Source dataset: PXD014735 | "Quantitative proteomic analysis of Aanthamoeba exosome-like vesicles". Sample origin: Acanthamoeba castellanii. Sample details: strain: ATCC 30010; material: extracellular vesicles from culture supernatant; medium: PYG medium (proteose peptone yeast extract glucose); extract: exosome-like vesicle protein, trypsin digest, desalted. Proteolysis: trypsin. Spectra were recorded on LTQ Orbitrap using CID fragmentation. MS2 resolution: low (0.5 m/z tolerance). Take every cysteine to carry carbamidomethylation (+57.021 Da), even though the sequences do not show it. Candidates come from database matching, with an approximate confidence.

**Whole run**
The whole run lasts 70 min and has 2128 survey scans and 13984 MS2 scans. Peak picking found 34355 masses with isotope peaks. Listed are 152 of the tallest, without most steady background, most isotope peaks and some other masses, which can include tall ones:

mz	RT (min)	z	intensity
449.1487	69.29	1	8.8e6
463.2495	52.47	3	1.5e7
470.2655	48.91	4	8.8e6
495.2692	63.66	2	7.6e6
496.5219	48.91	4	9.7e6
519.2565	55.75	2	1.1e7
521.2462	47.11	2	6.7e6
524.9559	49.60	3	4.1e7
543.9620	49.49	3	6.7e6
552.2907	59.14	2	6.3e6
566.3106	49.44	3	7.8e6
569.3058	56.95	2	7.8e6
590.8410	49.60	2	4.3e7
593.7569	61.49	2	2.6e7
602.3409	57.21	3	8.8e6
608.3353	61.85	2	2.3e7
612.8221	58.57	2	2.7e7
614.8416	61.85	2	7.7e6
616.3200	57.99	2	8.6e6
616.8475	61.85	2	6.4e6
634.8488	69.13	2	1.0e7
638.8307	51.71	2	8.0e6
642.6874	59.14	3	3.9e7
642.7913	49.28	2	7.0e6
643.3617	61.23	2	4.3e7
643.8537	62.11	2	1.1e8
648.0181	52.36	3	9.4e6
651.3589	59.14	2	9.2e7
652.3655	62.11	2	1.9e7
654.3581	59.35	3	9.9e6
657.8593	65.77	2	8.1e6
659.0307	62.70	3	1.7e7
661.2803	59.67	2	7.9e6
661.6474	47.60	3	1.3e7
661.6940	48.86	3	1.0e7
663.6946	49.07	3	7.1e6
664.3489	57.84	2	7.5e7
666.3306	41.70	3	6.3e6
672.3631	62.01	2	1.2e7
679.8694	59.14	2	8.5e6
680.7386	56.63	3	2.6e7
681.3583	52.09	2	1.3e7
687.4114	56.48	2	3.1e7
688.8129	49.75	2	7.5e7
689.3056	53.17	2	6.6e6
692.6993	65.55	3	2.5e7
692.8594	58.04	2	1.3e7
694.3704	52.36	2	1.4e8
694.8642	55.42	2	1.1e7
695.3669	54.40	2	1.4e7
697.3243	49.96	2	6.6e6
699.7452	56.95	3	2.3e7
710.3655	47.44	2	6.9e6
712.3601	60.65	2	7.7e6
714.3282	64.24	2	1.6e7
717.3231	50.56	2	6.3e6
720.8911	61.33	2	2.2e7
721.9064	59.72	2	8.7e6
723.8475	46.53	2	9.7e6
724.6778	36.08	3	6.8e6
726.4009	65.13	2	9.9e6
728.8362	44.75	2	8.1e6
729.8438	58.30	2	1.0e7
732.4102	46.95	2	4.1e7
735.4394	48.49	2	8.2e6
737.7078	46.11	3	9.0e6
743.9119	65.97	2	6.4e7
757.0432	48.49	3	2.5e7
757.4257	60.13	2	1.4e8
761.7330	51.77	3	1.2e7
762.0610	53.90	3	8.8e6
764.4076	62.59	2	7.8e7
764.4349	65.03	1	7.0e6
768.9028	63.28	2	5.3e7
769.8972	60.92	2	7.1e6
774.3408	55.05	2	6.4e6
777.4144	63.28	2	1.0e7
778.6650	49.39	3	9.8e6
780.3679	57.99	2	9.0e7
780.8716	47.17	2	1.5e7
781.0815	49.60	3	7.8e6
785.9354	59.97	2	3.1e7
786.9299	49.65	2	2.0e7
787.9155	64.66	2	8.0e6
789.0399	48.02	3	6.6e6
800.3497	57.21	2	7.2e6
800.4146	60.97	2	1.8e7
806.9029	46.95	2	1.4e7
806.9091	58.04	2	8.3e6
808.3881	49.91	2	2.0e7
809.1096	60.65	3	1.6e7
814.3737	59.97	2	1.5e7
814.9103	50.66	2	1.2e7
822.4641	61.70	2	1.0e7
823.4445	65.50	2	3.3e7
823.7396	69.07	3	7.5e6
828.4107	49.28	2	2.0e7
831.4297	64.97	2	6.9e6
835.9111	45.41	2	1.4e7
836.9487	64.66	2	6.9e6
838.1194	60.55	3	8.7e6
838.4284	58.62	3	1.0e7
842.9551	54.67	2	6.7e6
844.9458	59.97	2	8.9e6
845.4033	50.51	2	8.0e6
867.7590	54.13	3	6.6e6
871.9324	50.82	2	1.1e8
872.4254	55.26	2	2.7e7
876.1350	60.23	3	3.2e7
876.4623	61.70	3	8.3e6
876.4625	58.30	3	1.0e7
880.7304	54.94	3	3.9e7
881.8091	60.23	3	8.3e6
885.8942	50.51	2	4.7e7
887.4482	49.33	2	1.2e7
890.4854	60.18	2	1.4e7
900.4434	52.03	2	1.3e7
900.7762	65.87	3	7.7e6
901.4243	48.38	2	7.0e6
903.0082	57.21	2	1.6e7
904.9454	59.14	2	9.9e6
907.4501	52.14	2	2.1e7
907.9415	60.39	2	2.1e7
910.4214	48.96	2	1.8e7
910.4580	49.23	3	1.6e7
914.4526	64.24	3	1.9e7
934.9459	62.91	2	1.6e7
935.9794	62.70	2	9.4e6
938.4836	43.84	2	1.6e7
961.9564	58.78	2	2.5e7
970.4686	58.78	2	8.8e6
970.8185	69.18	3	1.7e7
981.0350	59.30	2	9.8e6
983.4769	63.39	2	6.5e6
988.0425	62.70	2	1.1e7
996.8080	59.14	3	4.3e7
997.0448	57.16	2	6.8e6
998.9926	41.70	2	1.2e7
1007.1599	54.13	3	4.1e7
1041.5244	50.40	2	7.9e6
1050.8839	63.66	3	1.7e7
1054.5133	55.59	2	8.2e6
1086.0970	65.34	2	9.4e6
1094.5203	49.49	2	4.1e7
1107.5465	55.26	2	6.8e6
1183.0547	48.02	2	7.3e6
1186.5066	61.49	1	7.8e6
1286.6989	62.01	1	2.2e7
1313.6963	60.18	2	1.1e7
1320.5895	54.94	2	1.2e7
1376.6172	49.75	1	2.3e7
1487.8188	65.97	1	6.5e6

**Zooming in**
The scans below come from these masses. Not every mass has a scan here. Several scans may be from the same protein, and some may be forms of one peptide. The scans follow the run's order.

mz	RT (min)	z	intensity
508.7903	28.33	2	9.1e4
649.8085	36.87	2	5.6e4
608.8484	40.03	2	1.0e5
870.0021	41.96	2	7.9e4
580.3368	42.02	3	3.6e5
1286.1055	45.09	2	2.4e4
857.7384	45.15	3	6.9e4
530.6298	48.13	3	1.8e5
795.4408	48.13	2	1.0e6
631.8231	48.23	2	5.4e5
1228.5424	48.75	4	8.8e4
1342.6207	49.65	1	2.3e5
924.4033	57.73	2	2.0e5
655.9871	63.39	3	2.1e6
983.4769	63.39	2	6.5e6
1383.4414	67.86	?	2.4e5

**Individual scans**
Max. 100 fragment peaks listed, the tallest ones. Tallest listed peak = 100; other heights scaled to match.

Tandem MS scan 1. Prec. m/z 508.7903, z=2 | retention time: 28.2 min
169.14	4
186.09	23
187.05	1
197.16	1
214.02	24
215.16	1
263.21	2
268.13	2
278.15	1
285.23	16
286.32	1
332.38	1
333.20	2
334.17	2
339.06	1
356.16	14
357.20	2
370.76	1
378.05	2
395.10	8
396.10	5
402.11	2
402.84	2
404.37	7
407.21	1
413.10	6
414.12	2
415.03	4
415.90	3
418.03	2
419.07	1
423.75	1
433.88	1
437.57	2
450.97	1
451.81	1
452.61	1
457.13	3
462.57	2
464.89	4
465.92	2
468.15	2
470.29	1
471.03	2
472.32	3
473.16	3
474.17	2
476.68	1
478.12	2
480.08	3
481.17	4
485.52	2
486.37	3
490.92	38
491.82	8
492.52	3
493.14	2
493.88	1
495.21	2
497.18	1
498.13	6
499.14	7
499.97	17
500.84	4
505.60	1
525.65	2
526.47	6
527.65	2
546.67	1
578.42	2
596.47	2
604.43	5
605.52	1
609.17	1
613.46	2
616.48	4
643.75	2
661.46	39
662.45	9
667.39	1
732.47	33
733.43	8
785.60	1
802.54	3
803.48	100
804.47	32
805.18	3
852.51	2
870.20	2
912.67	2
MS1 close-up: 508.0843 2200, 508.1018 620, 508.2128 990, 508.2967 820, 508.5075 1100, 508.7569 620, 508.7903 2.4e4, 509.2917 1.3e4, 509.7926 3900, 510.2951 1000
Peak labels: 404.37 is y4, 604.43 is y6 +LS, 661.46 is y7 +G, 732.47 is y8 +A, 803.48 is y9 +A, 214.02 is b2 +NV, 285.23 is b3 +A, 356.16 is b4 +A, 526.47 is b6 +GL, 268.13 is b3-NH3, 395.10 is b5-H2O, 186.09 is a2, 499.97 is prec-H2O++, 357.20 is b4 M+1, 527.65 is b6 M+1, 605.52 is y6 M+1, 662.45 is y7 M+1, 733.43 is y8 M+1, 804.47 is y9 M+1
Shortlist:
1. NVAAGLSASVK [very strong, 99%]
From: Uncharacterized protein (ACA1_020920, L8GTU9)

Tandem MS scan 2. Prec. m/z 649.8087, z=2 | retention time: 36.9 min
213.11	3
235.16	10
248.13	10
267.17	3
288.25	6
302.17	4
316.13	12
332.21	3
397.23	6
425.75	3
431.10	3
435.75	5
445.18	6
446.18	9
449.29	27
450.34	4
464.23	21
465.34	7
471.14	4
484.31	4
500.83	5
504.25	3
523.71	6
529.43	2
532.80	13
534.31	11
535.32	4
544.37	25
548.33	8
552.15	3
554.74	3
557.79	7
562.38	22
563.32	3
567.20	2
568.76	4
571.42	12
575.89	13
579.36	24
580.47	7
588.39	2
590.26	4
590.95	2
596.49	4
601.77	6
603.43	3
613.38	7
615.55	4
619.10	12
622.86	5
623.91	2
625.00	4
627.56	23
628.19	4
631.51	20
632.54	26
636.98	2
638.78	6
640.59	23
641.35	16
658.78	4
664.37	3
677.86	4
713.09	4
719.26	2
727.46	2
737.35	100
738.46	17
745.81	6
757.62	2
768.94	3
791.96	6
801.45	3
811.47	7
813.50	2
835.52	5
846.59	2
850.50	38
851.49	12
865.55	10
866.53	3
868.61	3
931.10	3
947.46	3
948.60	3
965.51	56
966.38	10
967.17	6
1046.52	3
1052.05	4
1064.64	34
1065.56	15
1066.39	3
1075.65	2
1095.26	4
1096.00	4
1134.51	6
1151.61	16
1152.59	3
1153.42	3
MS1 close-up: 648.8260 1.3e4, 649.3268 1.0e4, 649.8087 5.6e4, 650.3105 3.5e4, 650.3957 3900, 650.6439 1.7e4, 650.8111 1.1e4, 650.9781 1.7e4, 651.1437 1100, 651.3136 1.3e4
Peak labels: 248.13 is y2 +TK, 464.23 is y4 +SE, 579.36 is y5 +D, 737.35 is y7 +SA, 850.50 is y8 +L, 965.51 is y9 +D, 1064.64 is y10 +V, 532.80 is y10++, 1151.61 is y11 +S, 235.16 is b2 +FS, 449.29 is b4 +VD, 562.38 is b5 +L, 835.52 is b8 +SAD, 544.37 is b5-H2O, 534.31 is a5, 450.34 is b4 M+1, 465.34 is y4 M+1, 563.32 is b5 M+1, 580.47 is y5 M+1, 738.46 is y7 M+1, 851.49 is y8 M+1, 966.38 is y9 M+1, 1065.56 is y10 M+1
Shortlist:
1. FSVDLSADSETK [very strong, 99%]
From: Uncharacterized protein (ACA1_020920, L8GTU9)

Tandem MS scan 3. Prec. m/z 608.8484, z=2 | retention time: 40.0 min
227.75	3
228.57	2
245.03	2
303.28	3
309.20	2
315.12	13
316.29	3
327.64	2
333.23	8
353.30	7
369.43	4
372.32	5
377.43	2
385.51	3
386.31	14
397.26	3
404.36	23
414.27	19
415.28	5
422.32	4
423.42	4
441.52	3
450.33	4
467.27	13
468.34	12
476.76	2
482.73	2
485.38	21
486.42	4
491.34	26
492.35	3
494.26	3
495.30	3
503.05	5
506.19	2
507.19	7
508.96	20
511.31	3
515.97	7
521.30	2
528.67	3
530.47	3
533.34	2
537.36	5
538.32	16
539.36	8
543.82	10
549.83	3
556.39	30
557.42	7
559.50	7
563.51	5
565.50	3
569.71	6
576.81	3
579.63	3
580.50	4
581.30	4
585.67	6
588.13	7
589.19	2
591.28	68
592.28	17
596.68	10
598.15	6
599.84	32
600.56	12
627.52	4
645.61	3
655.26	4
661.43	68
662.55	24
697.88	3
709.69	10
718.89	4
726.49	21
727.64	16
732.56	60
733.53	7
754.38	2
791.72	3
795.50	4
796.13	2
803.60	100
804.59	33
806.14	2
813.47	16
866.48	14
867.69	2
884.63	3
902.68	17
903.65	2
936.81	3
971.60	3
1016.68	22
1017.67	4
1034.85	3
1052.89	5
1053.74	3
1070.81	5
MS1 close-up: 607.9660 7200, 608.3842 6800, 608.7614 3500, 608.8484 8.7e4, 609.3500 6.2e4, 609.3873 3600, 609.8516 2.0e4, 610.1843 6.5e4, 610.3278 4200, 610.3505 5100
Relative to scan 1, this peptide measures about 200.12 Da heavier. The peaks in common include that scan's y4, y7, y8 and y9. Moved by the same mass: that scan's b2 to 414.27 (b4 here), b3 to 485.38 (b5 here), b4 to 556.39 (b6 here), b6 to 726.49 (b8 here).
Peak labels: 333.23 is y3 +SVK, 404.36 is y4 +A, 491.34 is y5 +S, 661.43 is y7 +GL, 732.56 is y8 +A, 803.60 is y9 +A, 902.68 is y10 +V, 1016.68 is y11 +N, 508.96 is y11++, 315.12 is b3 +SLN, 414.27 is b4 +V, 485.38 is b5 +A, 556.39 is b6 +A, 726.49 is b8 +GL, 813.47 is b9 +S, 971.60 is b11 +AS, 397.26 is b4-NH3, 467.27 is b5-H2O, 538.32 is b6-H2O, 795.50 is b9-H2O, 866.48 is b10-H2O, 386.31 is a4 or y4-H2O, 599.84 is prec-H2O++, 415.28 is b4 M+1, 486.42 is b5 M+1, 492.35 is y5 M+1, 557.42 is b6 M+1, 662.55 is y7 M+1, 733.53 is y8 M+1, 804.59 is y9 M+1, 903.65 is y10 M+1, 1017.67 is y11 M+1
Shortlist:
1. SLNVAAGLSASVK [very strong, 99%]
From: Uncharacterized protein (ACA1_020920, L8GTU9)

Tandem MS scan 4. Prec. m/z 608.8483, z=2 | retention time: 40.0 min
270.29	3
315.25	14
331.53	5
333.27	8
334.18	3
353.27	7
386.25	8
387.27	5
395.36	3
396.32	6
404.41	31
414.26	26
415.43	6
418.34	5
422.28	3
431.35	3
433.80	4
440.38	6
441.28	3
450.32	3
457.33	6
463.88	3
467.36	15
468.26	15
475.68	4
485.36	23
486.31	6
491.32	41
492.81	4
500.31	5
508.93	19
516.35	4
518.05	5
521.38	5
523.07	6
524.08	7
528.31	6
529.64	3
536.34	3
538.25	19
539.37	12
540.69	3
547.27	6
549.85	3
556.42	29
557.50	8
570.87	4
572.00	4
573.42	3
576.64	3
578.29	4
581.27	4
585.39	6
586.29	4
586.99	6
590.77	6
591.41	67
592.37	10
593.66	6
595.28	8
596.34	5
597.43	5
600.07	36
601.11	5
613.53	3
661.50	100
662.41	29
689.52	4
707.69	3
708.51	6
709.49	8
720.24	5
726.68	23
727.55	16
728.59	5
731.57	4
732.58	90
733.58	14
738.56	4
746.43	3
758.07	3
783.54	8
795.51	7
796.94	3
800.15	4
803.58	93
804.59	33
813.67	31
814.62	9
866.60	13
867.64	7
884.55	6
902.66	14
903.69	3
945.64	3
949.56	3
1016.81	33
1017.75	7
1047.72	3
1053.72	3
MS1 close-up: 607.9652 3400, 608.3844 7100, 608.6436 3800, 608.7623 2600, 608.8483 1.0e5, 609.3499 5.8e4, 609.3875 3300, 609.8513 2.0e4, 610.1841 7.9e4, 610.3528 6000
The same precursor as scan 3 and at about the same time. The peaks in common include scan 3's y4, y5, y7, y8, y9, y10, y11 and y11++.
Peak labels: 333.27 is y3 +SVK, 404.41 is y4 +A, 491.32 is y5 +S, 661.50 is y7 +GL, 732.58 is y8 +A, 803.58 is y9 +A, 902.66 is y10 +V, 1016.81 is y11 +N, 508.93 is y11++, 315.25 is b3 +SLN, 414.26 is b4 +V, 485.36 is b5 +A, 556.42 is b6 +A, 613.53 is b7 +G, 813.67 is b9 +LS, 396.32 is b4-H2O, 467.36 is b5-H2O, 468.26 is b5-NH3, 708.51 is b8-H2O, 709.49 is b8-NH3, 795.51 is b9-H2O, 866.60 is b10-H2O, 1053.72 is b12-NH3, 386.25 is a4 or y4-H2O, 600.07 is prec-H2O++, 415.43 is b4 M+1, 486.31 is b5 M+1, 557.50 is b6 M+1, 662.41 is y7 M+1, 733.58 is y8 M+1, 804.59 is y9 M+1, 814.62 is b9 M+1, 903.69 is y10 M+1, 1017.75 is y11 M+1
Shortlist:
1. SLNVAAGLSASVK [very strong, 99%]
From: Uncharacterized protein (ACA1_020920, L8GTU9)

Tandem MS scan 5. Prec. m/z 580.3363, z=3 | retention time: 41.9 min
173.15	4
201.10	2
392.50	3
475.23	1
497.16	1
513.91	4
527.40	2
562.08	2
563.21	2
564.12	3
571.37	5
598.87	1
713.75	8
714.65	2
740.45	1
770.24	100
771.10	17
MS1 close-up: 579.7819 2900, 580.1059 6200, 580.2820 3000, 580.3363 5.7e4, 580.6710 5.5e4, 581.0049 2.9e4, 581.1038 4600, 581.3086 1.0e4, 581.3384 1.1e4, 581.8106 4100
Peak labels: 392.50 is y7++, 713.75 is y13++, 770.24 is y14++ +I, 513.91 is y14+++, 201.10 is b2 +TV, 173.15 is a2
Shortlist:
1. TVIDNVEGKPVEVVLK [strong, 90%]
From: Inosineuridine preferring nucleoside hydrolase family protein (ACA1_391430, L8GQ41)

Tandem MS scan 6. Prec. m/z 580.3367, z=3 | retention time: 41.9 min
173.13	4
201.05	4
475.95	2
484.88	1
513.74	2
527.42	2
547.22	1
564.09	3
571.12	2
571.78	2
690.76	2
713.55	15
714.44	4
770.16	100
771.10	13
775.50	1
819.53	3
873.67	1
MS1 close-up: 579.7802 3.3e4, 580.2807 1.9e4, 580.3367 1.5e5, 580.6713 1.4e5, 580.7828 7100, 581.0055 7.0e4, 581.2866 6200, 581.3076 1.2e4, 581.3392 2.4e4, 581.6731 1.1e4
Same precursor as scan 5 and at about the same time. Recurring here: scan 5's b2, y13++ and y14++.
Peak labels: 713.55 is y13++, 770.16 is y14++ +I, 819.53 is y15++ +V, 201.05 is b2 +TV, 173.13 is a2
Shortlist:
1. TVIDNVEGKPVEVVLK [strong, 90%]
From: Inosineuridine preferring nucleoside hydrolase family protein (ACA1_391430, L8GQ41)

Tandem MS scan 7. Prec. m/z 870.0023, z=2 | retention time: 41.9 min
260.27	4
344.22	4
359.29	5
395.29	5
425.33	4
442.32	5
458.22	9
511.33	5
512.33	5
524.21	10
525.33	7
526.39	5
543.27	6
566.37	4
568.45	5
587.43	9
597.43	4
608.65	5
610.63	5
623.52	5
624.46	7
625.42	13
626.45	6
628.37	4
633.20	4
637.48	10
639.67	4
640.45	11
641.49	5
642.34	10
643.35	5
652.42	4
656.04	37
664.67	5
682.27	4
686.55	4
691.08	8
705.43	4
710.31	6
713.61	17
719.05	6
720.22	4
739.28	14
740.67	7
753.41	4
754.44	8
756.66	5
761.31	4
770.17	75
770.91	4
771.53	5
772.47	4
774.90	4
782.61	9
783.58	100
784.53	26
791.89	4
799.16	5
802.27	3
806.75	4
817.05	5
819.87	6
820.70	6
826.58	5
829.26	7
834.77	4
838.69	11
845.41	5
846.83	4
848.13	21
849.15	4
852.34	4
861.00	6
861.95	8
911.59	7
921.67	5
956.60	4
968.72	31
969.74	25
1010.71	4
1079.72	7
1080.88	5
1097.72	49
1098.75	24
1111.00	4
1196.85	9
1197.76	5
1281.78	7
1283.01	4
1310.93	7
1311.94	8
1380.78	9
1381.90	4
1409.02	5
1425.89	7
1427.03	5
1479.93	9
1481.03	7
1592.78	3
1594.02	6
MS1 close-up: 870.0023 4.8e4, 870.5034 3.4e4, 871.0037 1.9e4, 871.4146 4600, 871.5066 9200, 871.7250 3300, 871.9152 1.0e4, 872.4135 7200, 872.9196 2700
Peak labels: 260.27 is y2 +LK, 359.29 is y3 +V, 458.22 is y4 +V, 587.43 is y5 +E, 686.55 is y6 +V, 783.58 is y7 +P, 911.59 is y8 +K, 968.72 is y9 +G, 1097.72 is y10 +E, 1196.85 is y11 +V, 1310.93 is y12 +N, 656.04 is y12++, 1425.89 is y13 +D, 713.61 is y13++, 770.17 is y14++ +I, 543.27 is b5, 642.34 is b6 +V, 771.53 is b7 +E, 956.60 is b9 +GK, 1281.78 is b12 +PVE, 1380.78 is b13 +V, 691.08 is b13++, 1479.93 is b14 +V, 1079.72 is y10-H2O, 624.46 is b6-H2O, 625.42 is b6-NH3, 753.41 is b7-H2O, 754.44 is b7-NH3, 626.45 is b6-NH3 M+1, 643.35 is b6 M+1, 784.53 is y7 M+1, 1080.88 is y10-H2O M+1, 1098.75 is y10 M+1, 1197.76 is y11 M+1, 1381.90 is b13 M+1, 1427.03 is y13 M+1, 1481.03 is b14 M+1
Shortlist:
1. TVIDNVEGKPVEVVLK [very strong, 99%]
From: Inosineuridine preferring nucleoside hydrolase family protein (ACA1_391430, L8GQ41)

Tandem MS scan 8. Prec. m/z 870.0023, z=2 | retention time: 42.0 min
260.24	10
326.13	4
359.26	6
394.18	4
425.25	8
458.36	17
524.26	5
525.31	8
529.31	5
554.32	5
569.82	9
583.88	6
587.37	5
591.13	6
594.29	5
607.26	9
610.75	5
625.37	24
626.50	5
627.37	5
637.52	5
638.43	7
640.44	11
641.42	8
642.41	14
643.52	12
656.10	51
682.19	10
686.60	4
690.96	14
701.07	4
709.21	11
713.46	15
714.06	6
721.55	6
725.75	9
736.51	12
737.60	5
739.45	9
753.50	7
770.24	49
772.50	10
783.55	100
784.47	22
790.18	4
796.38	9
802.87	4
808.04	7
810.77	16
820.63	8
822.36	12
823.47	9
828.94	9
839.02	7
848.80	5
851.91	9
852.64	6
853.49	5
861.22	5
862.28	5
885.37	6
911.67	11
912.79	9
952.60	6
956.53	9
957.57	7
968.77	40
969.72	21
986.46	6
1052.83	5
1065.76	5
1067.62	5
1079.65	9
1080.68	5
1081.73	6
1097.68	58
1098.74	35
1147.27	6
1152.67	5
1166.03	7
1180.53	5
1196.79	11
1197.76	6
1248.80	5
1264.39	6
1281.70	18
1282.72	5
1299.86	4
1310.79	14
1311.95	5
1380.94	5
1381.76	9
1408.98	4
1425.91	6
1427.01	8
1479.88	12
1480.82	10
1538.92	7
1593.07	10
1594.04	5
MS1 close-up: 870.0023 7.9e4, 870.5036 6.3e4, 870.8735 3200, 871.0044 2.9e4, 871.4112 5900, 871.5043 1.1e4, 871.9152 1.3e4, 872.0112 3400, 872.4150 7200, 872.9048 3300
Same precursor as scan 7 and at about the same time. Shared peaks include scan 7's y9, y10, y11, y12, y12++, y13, y13++ and y14++.
Peak labels: 260.24 is y2 +LK, 359.26 is y3 +V, 458.36 is y4 +V, 587.37 is y5 +E, 686.60 is y6 +V, 783.55 is y7 +P, 911.67 is y8 +K, 968.77 is y9 +G, 1097.68 is y10 +E, 1196.79 is y11 +V, 1310.79 is y12 +N, 656.10 is y12++, 1425.91 is y13 +D, 713.46 is y13++, 1538.92 is y14 +I, 770.24 is y14++, 642.41 is b6, 956.53 is b9 +EGK, 1152.67 is b11 +PV, 1281.70 is b12 +E, 690.96 is b13++ +V, 1479.88 is b14 +V, 1593.07 is b15 +L, 1079.65 is y10-H2O, 525.31 is b5-H2O, 625.37 is b6-NH3, 753.50 is b7-H2O, 861.22 is prec-H2O++, 626.50 is b6-NH3 M+1, 784.47 is y7 M+1, 969.72 is y9 M+1, 1098.74 is y10 M+1, 1197.76 is y11 M+1, 1282.72 is b12 M+1, 1311.95 is y12 M+1, 1480.82 is b14 M+1, 1594.04 is b15 M+1
Shortlist:
1. TVIDNVEGKPVEVVLK [very strong, 99%]
From: Inosineuridine preferring nucleoside hydrolase family protein (ACA1_391430, L8GQ41)

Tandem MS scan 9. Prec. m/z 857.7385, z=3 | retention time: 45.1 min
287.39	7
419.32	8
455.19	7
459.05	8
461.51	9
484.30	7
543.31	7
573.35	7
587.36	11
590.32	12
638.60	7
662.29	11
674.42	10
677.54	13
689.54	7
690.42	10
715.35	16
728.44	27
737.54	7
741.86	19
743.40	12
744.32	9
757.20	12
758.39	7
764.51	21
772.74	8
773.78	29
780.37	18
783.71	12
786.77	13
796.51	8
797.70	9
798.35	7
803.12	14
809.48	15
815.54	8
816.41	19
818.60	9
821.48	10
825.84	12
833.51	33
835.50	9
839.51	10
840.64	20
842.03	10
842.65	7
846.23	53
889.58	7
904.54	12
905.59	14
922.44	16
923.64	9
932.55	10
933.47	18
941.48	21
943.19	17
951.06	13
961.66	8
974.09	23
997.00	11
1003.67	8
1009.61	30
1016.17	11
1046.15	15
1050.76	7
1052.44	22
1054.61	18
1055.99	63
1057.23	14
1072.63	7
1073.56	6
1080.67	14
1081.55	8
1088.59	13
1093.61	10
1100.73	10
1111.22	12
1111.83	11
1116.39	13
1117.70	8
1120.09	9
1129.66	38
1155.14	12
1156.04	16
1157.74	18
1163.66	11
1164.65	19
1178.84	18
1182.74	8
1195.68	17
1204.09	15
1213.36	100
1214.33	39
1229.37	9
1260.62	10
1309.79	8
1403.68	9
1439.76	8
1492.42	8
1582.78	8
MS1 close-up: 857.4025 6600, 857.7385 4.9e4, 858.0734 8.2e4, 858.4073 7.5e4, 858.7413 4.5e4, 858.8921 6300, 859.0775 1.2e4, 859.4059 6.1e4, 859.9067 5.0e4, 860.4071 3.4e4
Peak labels: 590.32 is y5, 677.54 is y6 +S, 764.51 is y7 +S, 922.44 is y9 +AS, 1009.61 is y10 +S, 1080.67 is y11 +A, 728.44 is y14++ +QCS, 842.03 is y16++ +NI, 941.48 is y18++ +QA, 1072.63 is y20++ +DF, 1178.84 is y22++ +VL, 543.31 is b5, 690.42 is b6 +F, 818.60 is b7 +Q, 889.58 is b8 +A, 1003.67 is b9 +N, 1116.39 is b10 +I, 1055.99 is b20++, 1163.66 is b22++ +SQ, 1213.36 is b23++ +V, 573.35 is y5-NH3, 737.54 is b13-H2O++, 816.41 is b15-H2O++, 1204.09 is b23-H2O++, 1088.59 is a10, 904.54 is b17++ or y9-H2O, 1081.55 is y11 M+1
Shortlist:
1. TNVLDFQANIQCSASASSSESQVK [very strong, 99%]
From: Uncharacterized protein (ACA1_020920, L8GTU9)

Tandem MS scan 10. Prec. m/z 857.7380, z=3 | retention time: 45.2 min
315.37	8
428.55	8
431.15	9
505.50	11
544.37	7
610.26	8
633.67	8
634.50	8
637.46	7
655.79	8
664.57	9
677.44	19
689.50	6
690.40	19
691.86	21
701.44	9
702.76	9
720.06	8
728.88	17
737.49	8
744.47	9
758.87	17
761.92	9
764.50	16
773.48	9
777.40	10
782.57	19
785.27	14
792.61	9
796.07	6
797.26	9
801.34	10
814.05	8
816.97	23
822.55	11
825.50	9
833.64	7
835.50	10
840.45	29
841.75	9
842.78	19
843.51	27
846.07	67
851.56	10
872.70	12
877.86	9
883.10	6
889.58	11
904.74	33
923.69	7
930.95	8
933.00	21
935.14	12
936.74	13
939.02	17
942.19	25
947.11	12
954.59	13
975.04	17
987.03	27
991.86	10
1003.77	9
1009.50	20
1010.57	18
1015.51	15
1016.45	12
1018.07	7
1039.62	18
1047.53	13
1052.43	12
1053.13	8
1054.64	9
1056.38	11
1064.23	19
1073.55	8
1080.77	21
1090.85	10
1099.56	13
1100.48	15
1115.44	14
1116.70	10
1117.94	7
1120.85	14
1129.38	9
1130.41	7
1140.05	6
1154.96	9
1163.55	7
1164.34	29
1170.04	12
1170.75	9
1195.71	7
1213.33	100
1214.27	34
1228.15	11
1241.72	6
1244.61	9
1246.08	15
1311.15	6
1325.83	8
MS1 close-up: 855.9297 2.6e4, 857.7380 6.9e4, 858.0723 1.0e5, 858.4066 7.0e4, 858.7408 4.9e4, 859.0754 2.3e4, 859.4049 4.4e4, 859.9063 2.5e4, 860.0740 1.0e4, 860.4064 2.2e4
The same precursor as scan 9 and at about the same time. Shared peaks include that scan's b8, b10, b22++, b23++, y6, y7, y10 and y11.
Peak labels: 677.44 is y6, 764.50 is y7 +S, 851.56 is y8 +S, 1009.50 is y10 +SA, 505.50 is y10++, 1080.77 is y11 +A, 664.57 is y13++ +CS, 785.27 is y15++ +IQ, 1129.38 is y21++, 315.37 is b3 +TNV, 428.55 is b4 +L, 690.40 is b6 +DF, 889.58 is b8 +QA, 1116.70 is b10 +NI, 1244.61 is b11 +Q, 825.50 is b15++, 904.74 is b17++ +AS, 991.86 is b19++ +SS, 1163.55 is b22++ +ESQ, 1213.33 is b23++ +V, 1099.56 is b21++ or b10-NH3
Shortlist:
1. TNVLDFQANIQCSASASSSESQVK [very strong, 99%]
From: Uncharacterized protein (ACA1_020920, L8GTU9)

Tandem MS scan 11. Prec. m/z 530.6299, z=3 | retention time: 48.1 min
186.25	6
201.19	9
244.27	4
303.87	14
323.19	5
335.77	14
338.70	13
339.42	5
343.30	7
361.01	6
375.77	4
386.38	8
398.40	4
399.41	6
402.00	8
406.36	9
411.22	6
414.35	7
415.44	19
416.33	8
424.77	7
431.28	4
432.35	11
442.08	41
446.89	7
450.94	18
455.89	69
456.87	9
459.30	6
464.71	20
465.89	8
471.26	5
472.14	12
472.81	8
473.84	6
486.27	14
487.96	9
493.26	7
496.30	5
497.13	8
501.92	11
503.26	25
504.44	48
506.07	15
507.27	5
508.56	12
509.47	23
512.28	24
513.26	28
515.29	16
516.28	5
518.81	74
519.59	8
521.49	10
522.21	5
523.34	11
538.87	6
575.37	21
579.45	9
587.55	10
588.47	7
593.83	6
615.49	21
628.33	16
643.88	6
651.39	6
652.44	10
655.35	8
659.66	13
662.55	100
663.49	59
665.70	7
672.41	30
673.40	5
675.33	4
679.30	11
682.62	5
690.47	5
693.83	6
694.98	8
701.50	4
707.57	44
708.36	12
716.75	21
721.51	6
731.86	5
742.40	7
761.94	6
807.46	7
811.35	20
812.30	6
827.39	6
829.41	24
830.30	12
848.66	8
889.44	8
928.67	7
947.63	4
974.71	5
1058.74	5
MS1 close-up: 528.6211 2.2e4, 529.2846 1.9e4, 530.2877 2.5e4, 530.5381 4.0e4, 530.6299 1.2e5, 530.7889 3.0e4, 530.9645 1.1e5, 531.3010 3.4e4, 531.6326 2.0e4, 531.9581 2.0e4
Peak labels: 575.37 is y5, 662.55 is y6 +S, 848.66 is y8 +SV, 424.77 is y8++, 652.44 is y12++, 716.75 is y14++ +GA, 515.29 is b6, 628.33 is b7 +I, 742.40 is b8 +N, 829.41 is b9 +S, 415.44 is b9++, 464.71 is b10++ +V, 508.56 is b11++ +S, 615.49 is b13++ +LT, 707.57 is y14-H2O++, 811.35 is b9-H2O, 406.36 is b9-H2O++, 455.89 is b10-H2O++, 516.28 is b6 M+1, 812.30 is b9-H2O M+1, 830.30 is b9 M+1
Shortlist:
1. ASGAEVINSVSLTLTK [very strong, 99%]
From: Uncharacterized protein (ACA1_020920, L8GTU9)

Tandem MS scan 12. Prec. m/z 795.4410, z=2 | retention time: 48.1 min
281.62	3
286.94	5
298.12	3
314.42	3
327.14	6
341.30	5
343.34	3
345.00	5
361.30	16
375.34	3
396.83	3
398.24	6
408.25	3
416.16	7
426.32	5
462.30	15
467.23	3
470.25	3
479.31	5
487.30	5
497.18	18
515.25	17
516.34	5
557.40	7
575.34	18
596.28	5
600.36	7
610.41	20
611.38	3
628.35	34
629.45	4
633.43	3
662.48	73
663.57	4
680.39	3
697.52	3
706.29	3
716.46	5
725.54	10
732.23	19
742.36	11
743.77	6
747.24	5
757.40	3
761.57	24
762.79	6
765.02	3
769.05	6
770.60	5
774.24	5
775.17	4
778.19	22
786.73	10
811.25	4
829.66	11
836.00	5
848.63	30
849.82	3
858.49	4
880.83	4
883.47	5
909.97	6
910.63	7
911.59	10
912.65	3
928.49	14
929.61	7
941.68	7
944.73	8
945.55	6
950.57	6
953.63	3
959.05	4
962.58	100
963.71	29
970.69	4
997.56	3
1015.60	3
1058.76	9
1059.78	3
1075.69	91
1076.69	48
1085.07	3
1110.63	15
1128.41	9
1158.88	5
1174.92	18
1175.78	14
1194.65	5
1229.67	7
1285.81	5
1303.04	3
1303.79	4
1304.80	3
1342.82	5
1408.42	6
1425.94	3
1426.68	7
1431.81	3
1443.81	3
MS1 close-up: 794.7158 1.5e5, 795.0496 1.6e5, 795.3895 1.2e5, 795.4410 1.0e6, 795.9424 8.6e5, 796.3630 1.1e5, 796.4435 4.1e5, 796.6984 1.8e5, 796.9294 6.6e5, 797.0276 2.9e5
The same neutral mass as scan 11, in a different charge state and at about the same time. Recurring here: that scan's b6, b7, b8, y5, y6, y8 and y14++.
Peak labels: 361.30 is y3 +LTK, 462.30 is y4 +T, 575.34 is y5 +L, 662.48 is y6 +S, 761.57 is y7 +V, 848.63 is y8 +S, 962.58 is y9 +N, 1075.69 is y10 +I, 1174.92 is y11 +V, 1303.79 is y12 +E, 1431.81 is y14 +GA, 716.46 is y14++, 416.16 is b5, 515.25 is b6 +V, 628.35 is b7 +I, 742.36 is b8 +N, 928.49 is b10 +SV, 1015.60 is b11 +S, 1229.67 is b13 +LT, 1342.82 is b14 +L, 1443.81 is b15 +T, 343.34 is y3-H2O, 557.40 is y5-H2O, 1285.81 is y12-H2O, 398.24 is b5-H2O, 497.18 is b6-H2O, 610.41 is b7-H2O, 911.59 is b10-NH3, 997.56 is b11-H2O, 1110.63 is b12-H2O, 487.30 is a6, 600.36 is a7, 786.73 is prec-H2O++, 516.34 is b6 M+1, 629.45 is b7 M+1, 663.57 is y6 M+1, 849.82 is y8 M+1, 912.65 is b10-NH3 M+1, 929.61 is b10 M+1, 963.71 is y9 M+1, 1076.69 is y10 M+1, 1175.78 is y11 M+1, 1304.80 is y12 M+1
Shortlist:
1. ASGAEVINSVSLTLTK [very strong, 99%]
From: Uncharacterized protein (ACA1_020920, L8GTU9)

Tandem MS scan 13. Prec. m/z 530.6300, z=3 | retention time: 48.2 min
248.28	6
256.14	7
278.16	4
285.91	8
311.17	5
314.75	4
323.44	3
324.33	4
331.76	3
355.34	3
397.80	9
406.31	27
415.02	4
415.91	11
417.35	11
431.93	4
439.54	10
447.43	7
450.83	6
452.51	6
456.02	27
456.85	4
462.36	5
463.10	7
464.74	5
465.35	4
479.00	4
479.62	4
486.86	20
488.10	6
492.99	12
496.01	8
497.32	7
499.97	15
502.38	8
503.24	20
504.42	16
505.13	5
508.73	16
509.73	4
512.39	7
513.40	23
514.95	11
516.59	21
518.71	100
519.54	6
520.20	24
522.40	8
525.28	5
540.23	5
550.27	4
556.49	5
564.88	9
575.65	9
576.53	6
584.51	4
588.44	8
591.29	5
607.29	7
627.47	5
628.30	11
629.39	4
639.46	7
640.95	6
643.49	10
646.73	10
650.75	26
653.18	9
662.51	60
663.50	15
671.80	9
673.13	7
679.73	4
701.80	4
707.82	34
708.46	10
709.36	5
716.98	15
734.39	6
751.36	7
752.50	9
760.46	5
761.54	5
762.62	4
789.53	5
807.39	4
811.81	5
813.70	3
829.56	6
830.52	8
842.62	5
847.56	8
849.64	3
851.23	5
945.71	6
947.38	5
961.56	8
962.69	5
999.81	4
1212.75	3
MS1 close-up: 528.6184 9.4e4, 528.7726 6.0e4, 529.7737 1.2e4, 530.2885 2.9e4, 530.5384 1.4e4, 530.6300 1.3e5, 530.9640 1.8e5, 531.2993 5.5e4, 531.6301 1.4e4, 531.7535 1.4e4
The same precursor as scan 11 and at about the same time. The peaks in common include scan 11's b6, b7, b11++ and y6.
Peak labels: 662.51 is y6, 514.95 is b6, 628.30 is b7 +I, 508.73 is b11++, 564.88 is b12++ +L, 671.80 is b14++ +TL, 643.49 is y12-H2O++, 406.31 is b9-H2O++, 415.91 is b5 or y8-H2O++, 707.82 is y14-NH3++ or y14-H2O++, 629.39 is b7 M+1, 663.50 is y6 M+1
Shortlist:
1. ASGAEVINSVSLTLTK [very strong, 99%]
From: Uncharacterized protein (ACA1_020920, L8GTU9)

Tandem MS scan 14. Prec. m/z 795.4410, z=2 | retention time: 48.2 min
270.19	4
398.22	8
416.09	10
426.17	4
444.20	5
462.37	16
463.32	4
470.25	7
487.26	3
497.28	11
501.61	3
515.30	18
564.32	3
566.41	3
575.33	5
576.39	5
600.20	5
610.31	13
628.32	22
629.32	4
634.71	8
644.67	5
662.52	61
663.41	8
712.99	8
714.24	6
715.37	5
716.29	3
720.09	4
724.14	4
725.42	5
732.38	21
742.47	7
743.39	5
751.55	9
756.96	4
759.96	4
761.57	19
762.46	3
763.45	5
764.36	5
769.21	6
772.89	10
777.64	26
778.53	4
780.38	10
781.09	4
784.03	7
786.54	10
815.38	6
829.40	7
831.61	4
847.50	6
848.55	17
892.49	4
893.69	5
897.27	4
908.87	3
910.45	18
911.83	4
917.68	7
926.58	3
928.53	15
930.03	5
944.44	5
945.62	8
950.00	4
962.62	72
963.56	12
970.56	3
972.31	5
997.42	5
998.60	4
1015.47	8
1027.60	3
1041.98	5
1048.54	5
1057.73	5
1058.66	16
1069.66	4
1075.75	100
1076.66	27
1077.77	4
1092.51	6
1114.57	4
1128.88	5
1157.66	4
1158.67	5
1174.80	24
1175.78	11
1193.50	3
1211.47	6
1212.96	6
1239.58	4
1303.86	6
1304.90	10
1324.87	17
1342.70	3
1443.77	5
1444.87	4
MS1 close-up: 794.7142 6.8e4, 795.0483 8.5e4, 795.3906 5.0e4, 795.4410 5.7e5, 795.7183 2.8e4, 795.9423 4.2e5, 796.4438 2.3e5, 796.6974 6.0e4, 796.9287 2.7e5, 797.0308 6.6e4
Same precursor as scan 12 and at about the same time. The peaks in common include scan 12's y4, y6, y7, y8, y9, y10, y11 and y12.
Peak labels: 462.37 is y4, 662.52 is y6 +SL, 761.57 is y7 +V, 848.55 is y8 +S, 962.62 is y9 +N, 1075.75 is y10 +I, 1174.80 is y11 +V, 1303.86 is y12 +E, 759.96 is y15++ +SGA, 515.30 is b6, 628.32 is b7 +I, 742.47 is b8 +N, 829.40 is b9 +S, 928.53 is b10 +V, 1015.47 is b11 +S, 1342.70 is b14 +LTL, 1443.77 is b15 +T, 831.61 is y8-NH3, 945.62 is y9-NH3, 1057.73 is y10-H2O, 1058.66 is y10-NH3, 398.22 is b5-H2O, 497.28 is b6-H2O, 610.31 is b7-H2O, 725.42 is b8-NH3, 910.45 is b10-H2O, 1324.87 is b14-H2O, 487.26 is a6, 416.09 is y8-H2O++ or b5, 786.54 is prec-H2O++, 463.32 is y4 M+1, 629.32 is b7 M+1, 663.41 is y6 M+1, 762.46 is y7 M+1, 963.56 is y9 M+1, 1076.66 is y10 M+1, 1175.78 is y11 M+1, 1444.87 is b15 M+1
Shortlist:
1. ASGAEVINSVSLTLTK [very strong, 99%]
From: Uncharacterized protein (ACA1_020920, L8GTU9)

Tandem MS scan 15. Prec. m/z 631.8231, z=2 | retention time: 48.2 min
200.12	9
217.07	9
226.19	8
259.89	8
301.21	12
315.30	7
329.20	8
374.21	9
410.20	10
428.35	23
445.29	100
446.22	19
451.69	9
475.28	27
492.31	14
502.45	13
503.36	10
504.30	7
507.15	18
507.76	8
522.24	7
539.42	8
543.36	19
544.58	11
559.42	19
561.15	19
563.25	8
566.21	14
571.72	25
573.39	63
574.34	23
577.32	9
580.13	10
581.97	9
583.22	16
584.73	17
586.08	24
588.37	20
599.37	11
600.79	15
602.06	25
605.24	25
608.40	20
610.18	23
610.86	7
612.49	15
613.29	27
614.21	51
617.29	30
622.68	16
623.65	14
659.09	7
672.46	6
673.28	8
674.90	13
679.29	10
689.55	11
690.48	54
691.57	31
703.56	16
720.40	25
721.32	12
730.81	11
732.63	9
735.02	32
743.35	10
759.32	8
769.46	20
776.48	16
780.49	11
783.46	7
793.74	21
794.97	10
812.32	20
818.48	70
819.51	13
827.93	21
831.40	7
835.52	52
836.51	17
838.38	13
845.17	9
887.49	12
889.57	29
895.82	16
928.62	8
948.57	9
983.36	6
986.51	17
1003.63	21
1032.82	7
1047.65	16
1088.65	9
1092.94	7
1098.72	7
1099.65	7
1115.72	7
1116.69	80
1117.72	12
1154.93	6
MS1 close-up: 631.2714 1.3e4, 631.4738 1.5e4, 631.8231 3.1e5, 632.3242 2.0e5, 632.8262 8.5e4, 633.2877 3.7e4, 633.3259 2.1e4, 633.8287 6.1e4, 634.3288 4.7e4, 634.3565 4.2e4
Compared with scan 10, the neutral mass is about 1308.56 Da lighter. The peaks in common include scan 10's b3, b4, b6, b8 and b10.
Peak labels: 374.21 is y3 +NIQ, 445.29 is y4 +A, 573.39 is y5 +Q, 720.40 is y6 +F, 835.52 is y7 +D, 948.57 is y8 +L, 1047.65 is y9 +V, 315.30 is b3 +TNV, 428.35 is b4 +L, 543.36 is b5 +D, 690.48 is b6 +F, 818.48 is b7 +Q, 889.57 is b8 +A, 1003.63 is b9 +N, 1116.69 is b10 +I, 672.46 is b6-H2O, 986.51 is b9-NH3, 1098.72 is b10-H2O, 1099.65 is b10-NH3, 446.22 is y4 M+1, 574.34 is y5 M+1, 691.57 is b6 M+1, 721.32 is y6 M+1, 819.51 is b7 M+1, 836.51 is y7 M+1, 1117.72 is b10 M+1
Shortlist:
1. TNVLDFQANIQ [very strong, 99%]
From: Uncharacterized protein (ACA1_020920, L8GTU9)

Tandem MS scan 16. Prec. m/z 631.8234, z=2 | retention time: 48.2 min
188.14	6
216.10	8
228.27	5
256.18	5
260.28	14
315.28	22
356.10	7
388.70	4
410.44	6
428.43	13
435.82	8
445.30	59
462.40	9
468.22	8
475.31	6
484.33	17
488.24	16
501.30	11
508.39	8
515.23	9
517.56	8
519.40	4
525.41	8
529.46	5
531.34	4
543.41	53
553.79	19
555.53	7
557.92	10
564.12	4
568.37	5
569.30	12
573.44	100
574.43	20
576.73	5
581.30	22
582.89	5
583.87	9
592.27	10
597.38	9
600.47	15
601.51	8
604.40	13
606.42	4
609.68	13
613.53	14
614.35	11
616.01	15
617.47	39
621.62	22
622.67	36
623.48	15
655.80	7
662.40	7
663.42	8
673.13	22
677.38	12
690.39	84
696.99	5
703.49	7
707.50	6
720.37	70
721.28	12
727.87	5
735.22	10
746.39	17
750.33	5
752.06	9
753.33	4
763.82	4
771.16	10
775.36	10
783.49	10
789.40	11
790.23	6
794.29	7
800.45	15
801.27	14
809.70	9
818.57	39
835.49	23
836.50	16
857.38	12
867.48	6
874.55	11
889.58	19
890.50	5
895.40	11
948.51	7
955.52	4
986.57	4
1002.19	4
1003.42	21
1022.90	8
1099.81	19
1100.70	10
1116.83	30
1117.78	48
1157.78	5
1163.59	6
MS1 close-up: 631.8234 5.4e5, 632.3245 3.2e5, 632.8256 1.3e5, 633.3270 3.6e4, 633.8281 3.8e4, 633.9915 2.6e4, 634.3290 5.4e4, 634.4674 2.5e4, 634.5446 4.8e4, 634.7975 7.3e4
Same precursor as scan 15 and at about the same time. Shared peaks include scan 15's b7, b8, b10, y4, y5, y6, y7 and y8.
Peak labels: 260.28 is y2 +IQ, 445.30 is y4 +AN, 573.44 is y5 +Q, 720.37 is y6 +F, 835.49 is y7 +D, 948.51 is y8 +L, 216.10 is b2 +TN, 315.28 is b3 +V, 428.43 is b4 +L, 543.41 is b5 +D, 690.39 is b6 +F, 818.57 is b7 +Q, 889.58 is b8 +A, 1116.83 is b10 +NI, 703.49 is y6-NH3, 410.44 is b4-H2O, 525.41 is b5-H2O, 800.45 is b7-H2O, 986.57 is b9-NH3, 188.14 is a2, 622.67 is prec-H2O++, 574.43 is y5 M+1, 721.28 is y6 M+1, 836.50 is y7 M+1, 890.50 is b8 M+1
Shortlist:
1. TNVLDFQANIQ [very strong, 99%]
From: Uncharacterized protein (ACA1_020920, L8GTU9)

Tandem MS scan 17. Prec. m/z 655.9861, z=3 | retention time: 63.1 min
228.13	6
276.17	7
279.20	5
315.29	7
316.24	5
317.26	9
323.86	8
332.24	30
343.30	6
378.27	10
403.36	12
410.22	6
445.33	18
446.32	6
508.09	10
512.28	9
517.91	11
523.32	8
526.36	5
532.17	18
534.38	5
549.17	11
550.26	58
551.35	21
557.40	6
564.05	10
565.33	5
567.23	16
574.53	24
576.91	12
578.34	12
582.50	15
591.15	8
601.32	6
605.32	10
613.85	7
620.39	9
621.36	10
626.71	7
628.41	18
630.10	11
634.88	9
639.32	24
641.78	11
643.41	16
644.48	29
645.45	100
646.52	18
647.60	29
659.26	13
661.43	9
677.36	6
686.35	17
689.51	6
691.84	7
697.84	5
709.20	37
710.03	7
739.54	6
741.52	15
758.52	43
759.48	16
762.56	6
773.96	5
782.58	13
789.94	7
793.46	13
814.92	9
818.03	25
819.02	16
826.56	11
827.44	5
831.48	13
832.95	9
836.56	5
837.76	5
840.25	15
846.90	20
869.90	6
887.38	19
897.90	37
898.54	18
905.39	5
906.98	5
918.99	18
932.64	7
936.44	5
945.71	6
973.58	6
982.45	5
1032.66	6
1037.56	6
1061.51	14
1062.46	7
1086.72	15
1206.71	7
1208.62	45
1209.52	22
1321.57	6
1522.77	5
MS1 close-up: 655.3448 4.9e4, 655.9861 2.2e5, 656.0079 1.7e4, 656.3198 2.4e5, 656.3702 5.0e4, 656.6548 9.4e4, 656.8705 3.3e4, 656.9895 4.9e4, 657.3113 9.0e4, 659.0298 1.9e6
Peak labels: 332.24 is y3 +GQK, 445.33 is y4 +L, 574.53 is y5 +E, 645.45 is y6 +A, 758.52 is y7 +I, 1206.71 is y11, 709.20 is y13++ +PI, 782.58 is y14++ +F, 840.25 is y15++ +D, 897.90 is y16++ +D, 403.36 is b4, 550.26 is b5 +F, 831.48 is b8 +PIA, 1061.51 is b10 +DD, 1208.62 is b11 +F, 1321.57 is b12 +I, 661.43 is b12++, 818.03 is b15++ +AEL, 315.29 is y3-NH3, 557.40 is y5-NH3, 628.41 is y6-NH3, 741.52 is y7-NH3, 446.32 is y4 M+1, 551.35 is b5 M+1, 646.52 is y6 M+1, 759.48 is y7 M+1, 1062.46 is b10 M+1, 1209.52 is b11 M+1
Shortlist:
1. ATDDFPIADDFIAELGQK [very strong, 99%]
From: Inosineuridine preferring nucleoside hydrolase family protein (ACA1_391430, L8GQ41)

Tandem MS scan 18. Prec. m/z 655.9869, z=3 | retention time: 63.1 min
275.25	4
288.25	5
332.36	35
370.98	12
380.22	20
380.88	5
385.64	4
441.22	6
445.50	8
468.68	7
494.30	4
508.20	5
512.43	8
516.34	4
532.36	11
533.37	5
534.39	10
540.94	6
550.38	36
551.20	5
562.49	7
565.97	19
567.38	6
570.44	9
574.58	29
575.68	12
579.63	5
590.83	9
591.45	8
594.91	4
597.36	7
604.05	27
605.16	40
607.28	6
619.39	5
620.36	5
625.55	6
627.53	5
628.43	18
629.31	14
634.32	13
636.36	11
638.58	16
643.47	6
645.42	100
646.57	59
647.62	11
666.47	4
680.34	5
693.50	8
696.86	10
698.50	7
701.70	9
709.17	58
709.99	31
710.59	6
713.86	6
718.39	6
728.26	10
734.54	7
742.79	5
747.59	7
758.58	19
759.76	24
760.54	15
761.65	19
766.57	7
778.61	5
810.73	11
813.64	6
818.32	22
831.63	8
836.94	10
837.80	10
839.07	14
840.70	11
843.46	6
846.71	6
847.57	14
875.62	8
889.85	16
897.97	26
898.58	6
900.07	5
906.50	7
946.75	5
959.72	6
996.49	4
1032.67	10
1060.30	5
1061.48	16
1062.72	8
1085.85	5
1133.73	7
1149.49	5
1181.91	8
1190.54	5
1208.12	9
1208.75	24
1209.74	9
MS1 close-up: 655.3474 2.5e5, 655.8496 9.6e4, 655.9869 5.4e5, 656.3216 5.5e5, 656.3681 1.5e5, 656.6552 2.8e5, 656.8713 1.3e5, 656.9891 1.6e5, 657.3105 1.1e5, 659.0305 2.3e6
The same precursor as scan 17 and at about the same time. Shared peaks include scan 17's b11, b15++, y3, y4, y5, y6, y7 and y13++.
Peak labels: 275.25 is y2 +QK, 332.36 is y3 +G, 445.50 is y4 +L, 574.58 is y5 +E, 645.42 is y6 +A, 758.58 is y7 +I, 604.05 is y11++, 709.17 is y13++ +PI, 288.25 is b3 +ATD, 550.38 is b5 +DF, 831.63 is b8 +PIA, 1061.48 is b10 +DD, 1208.75 is b11 +F, 605.16 is b11++, 696.86 is b13++ +IA, 761.65 is b14++ +E, 818.32 is b15++ +L, 627.53 is y6-H2O, 628.43 is y6-NH3, 532.36 is b5-H2O, 533.37 is b5-H2O M+1, 551.20 is b5 M+1, 575.68 is y5 M+1, 1209.74 is b11 M+1
Shortlist:
1. ATDDFPIADDFIAELGQK [very strong, 99%]
From: Inosineuridine preferring nucleoside hydrolase family protein (ACA1_391430, L8GQ41)

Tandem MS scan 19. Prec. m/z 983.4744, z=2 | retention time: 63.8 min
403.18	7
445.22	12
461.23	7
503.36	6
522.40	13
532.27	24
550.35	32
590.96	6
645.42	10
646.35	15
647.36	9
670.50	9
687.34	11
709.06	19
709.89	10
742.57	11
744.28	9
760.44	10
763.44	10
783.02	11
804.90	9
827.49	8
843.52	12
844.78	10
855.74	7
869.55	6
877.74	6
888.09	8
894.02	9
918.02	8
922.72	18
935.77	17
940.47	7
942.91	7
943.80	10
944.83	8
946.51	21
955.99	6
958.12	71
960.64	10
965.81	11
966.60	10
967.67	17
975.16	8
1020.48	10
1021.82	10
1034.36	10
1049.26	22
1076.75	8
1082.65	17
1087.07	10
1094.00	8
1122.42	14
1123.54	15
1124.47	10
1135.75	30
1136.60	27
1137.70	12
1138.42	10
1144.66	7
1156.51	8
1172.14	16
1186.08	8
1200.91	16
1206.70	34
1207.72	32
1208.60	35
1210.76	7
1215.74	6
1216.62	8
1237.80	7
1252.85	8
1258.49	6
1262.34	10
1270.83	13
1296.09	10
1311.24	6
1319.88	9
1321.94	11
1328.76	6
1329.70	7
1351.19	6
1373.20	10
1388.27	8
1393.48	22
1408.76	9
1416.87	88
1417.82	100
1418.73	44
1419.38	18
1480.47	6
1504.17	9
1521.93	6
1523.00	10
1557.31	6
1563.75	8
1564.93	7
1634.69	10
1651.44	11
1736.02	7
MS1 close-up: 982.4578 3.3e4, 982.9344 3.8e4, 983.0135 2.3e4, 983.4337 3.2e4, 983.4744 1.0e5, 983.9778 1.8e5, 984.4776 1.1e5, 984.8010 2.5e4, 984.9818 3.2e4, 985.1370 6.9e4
Same neutral mass as scan 17, in a different charge state. Shared peaks include that scan's b4, b5, b11, y6, y11 and y13++.
Peak labels: 645.42 is y6, 1135.75 is y10, 1206.70 is y11 +A, 1319.88 is y12 +I, 1416.87 is y13 +P, 709.06 is y13++, 403.18 is b4, 550.35 is b5 +F, 647.36 is b6 +P, 760.44 is b7 +I, 946.51 is b9 +AD, 1208.60 is b11 +DF, 1521.93 is b14 +IAE, 532.27 is b5-H2O, 522.40 is a5, 1136.60 is y10 M+1, 1207.72 is y11 M+1
Shortlist:
1. ATDDFPIADDFIAELGQK [very strong, 99%]
From: Inosineuridine preferring nucleoside hydrolase family protein (ACA1_391430, L8GQ41)

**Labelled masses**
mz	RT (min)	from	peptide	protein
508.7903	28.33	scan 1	NVAAGLSASVK	Uncharacterized protein (L8GTU9)
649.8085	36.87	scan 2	FSVDLSADSETK	Uncharacterized protein (L8GTU9)
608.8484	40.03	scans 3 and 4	SLNVAAGLSASVK	Uncharacterized protein (L8GTU9)
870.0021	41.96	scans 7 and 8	TVIDNVEGKPVEVVLK	Inosineuridine preferring nucleoside hydrolase family protein (L8GQ41)
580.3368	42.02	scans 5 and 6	TVIDNVEGKPVEVVLK	Inosineuridine preferring nucleoside hydrolase family protein (L8GQ41)
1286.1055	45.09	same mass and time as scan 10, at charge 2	TNVLDFQANIQCSASASSSESQVK	Uncharacterized protein (L8GTU9)
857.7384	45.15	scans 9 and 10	TNVLDFQANIQCSASASSSESQVK	Uncharacterized protein (L8GTU9)
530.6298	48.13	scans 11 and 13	ASGAEVINSVSLTLTK	Uncharacterized protein (L8GTU9)
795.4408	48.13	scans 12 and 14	ASGAEVINSVSLTLTK	Uncharacterized protein (L8GTU9)
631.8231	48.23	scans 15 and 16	TNVLDFQANIQ	Uncharacterized protein (L8GTU9)
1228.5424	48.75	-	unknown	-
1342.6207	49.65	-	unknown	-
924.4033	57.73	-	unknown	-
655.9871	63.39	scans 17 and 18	ATDDFPIADDFIAELGQK	Inosineuridine preferring nucleoside hydrolase family protein (L8GQ41)
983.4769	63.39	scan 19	ATDDFPIADDFIAELGQK	Inosineuridine preferring nucleoside hydrolase family protein (L8GQ41)
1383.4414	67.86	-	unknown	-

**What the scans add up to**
- Scans 1, 2, 3, 4, 9, 10, 11, 12, 13, 14, 15 and 16: 6 peptides of Uncharacterized protein (ACA1_020920, L8GTU9). These scans cover residues 74-97, 135-147, 168-183 and 240-251 of its 307 residues.
- Scans 5, 6, 7, 8, 17, 18 and 19: 2 peptides of Inosineuridine preferring nucleoside hydrolase family protein (ACA1_391430, L8GQ41). These scans cover residues 272-289 and 351-366 of its 385 residues.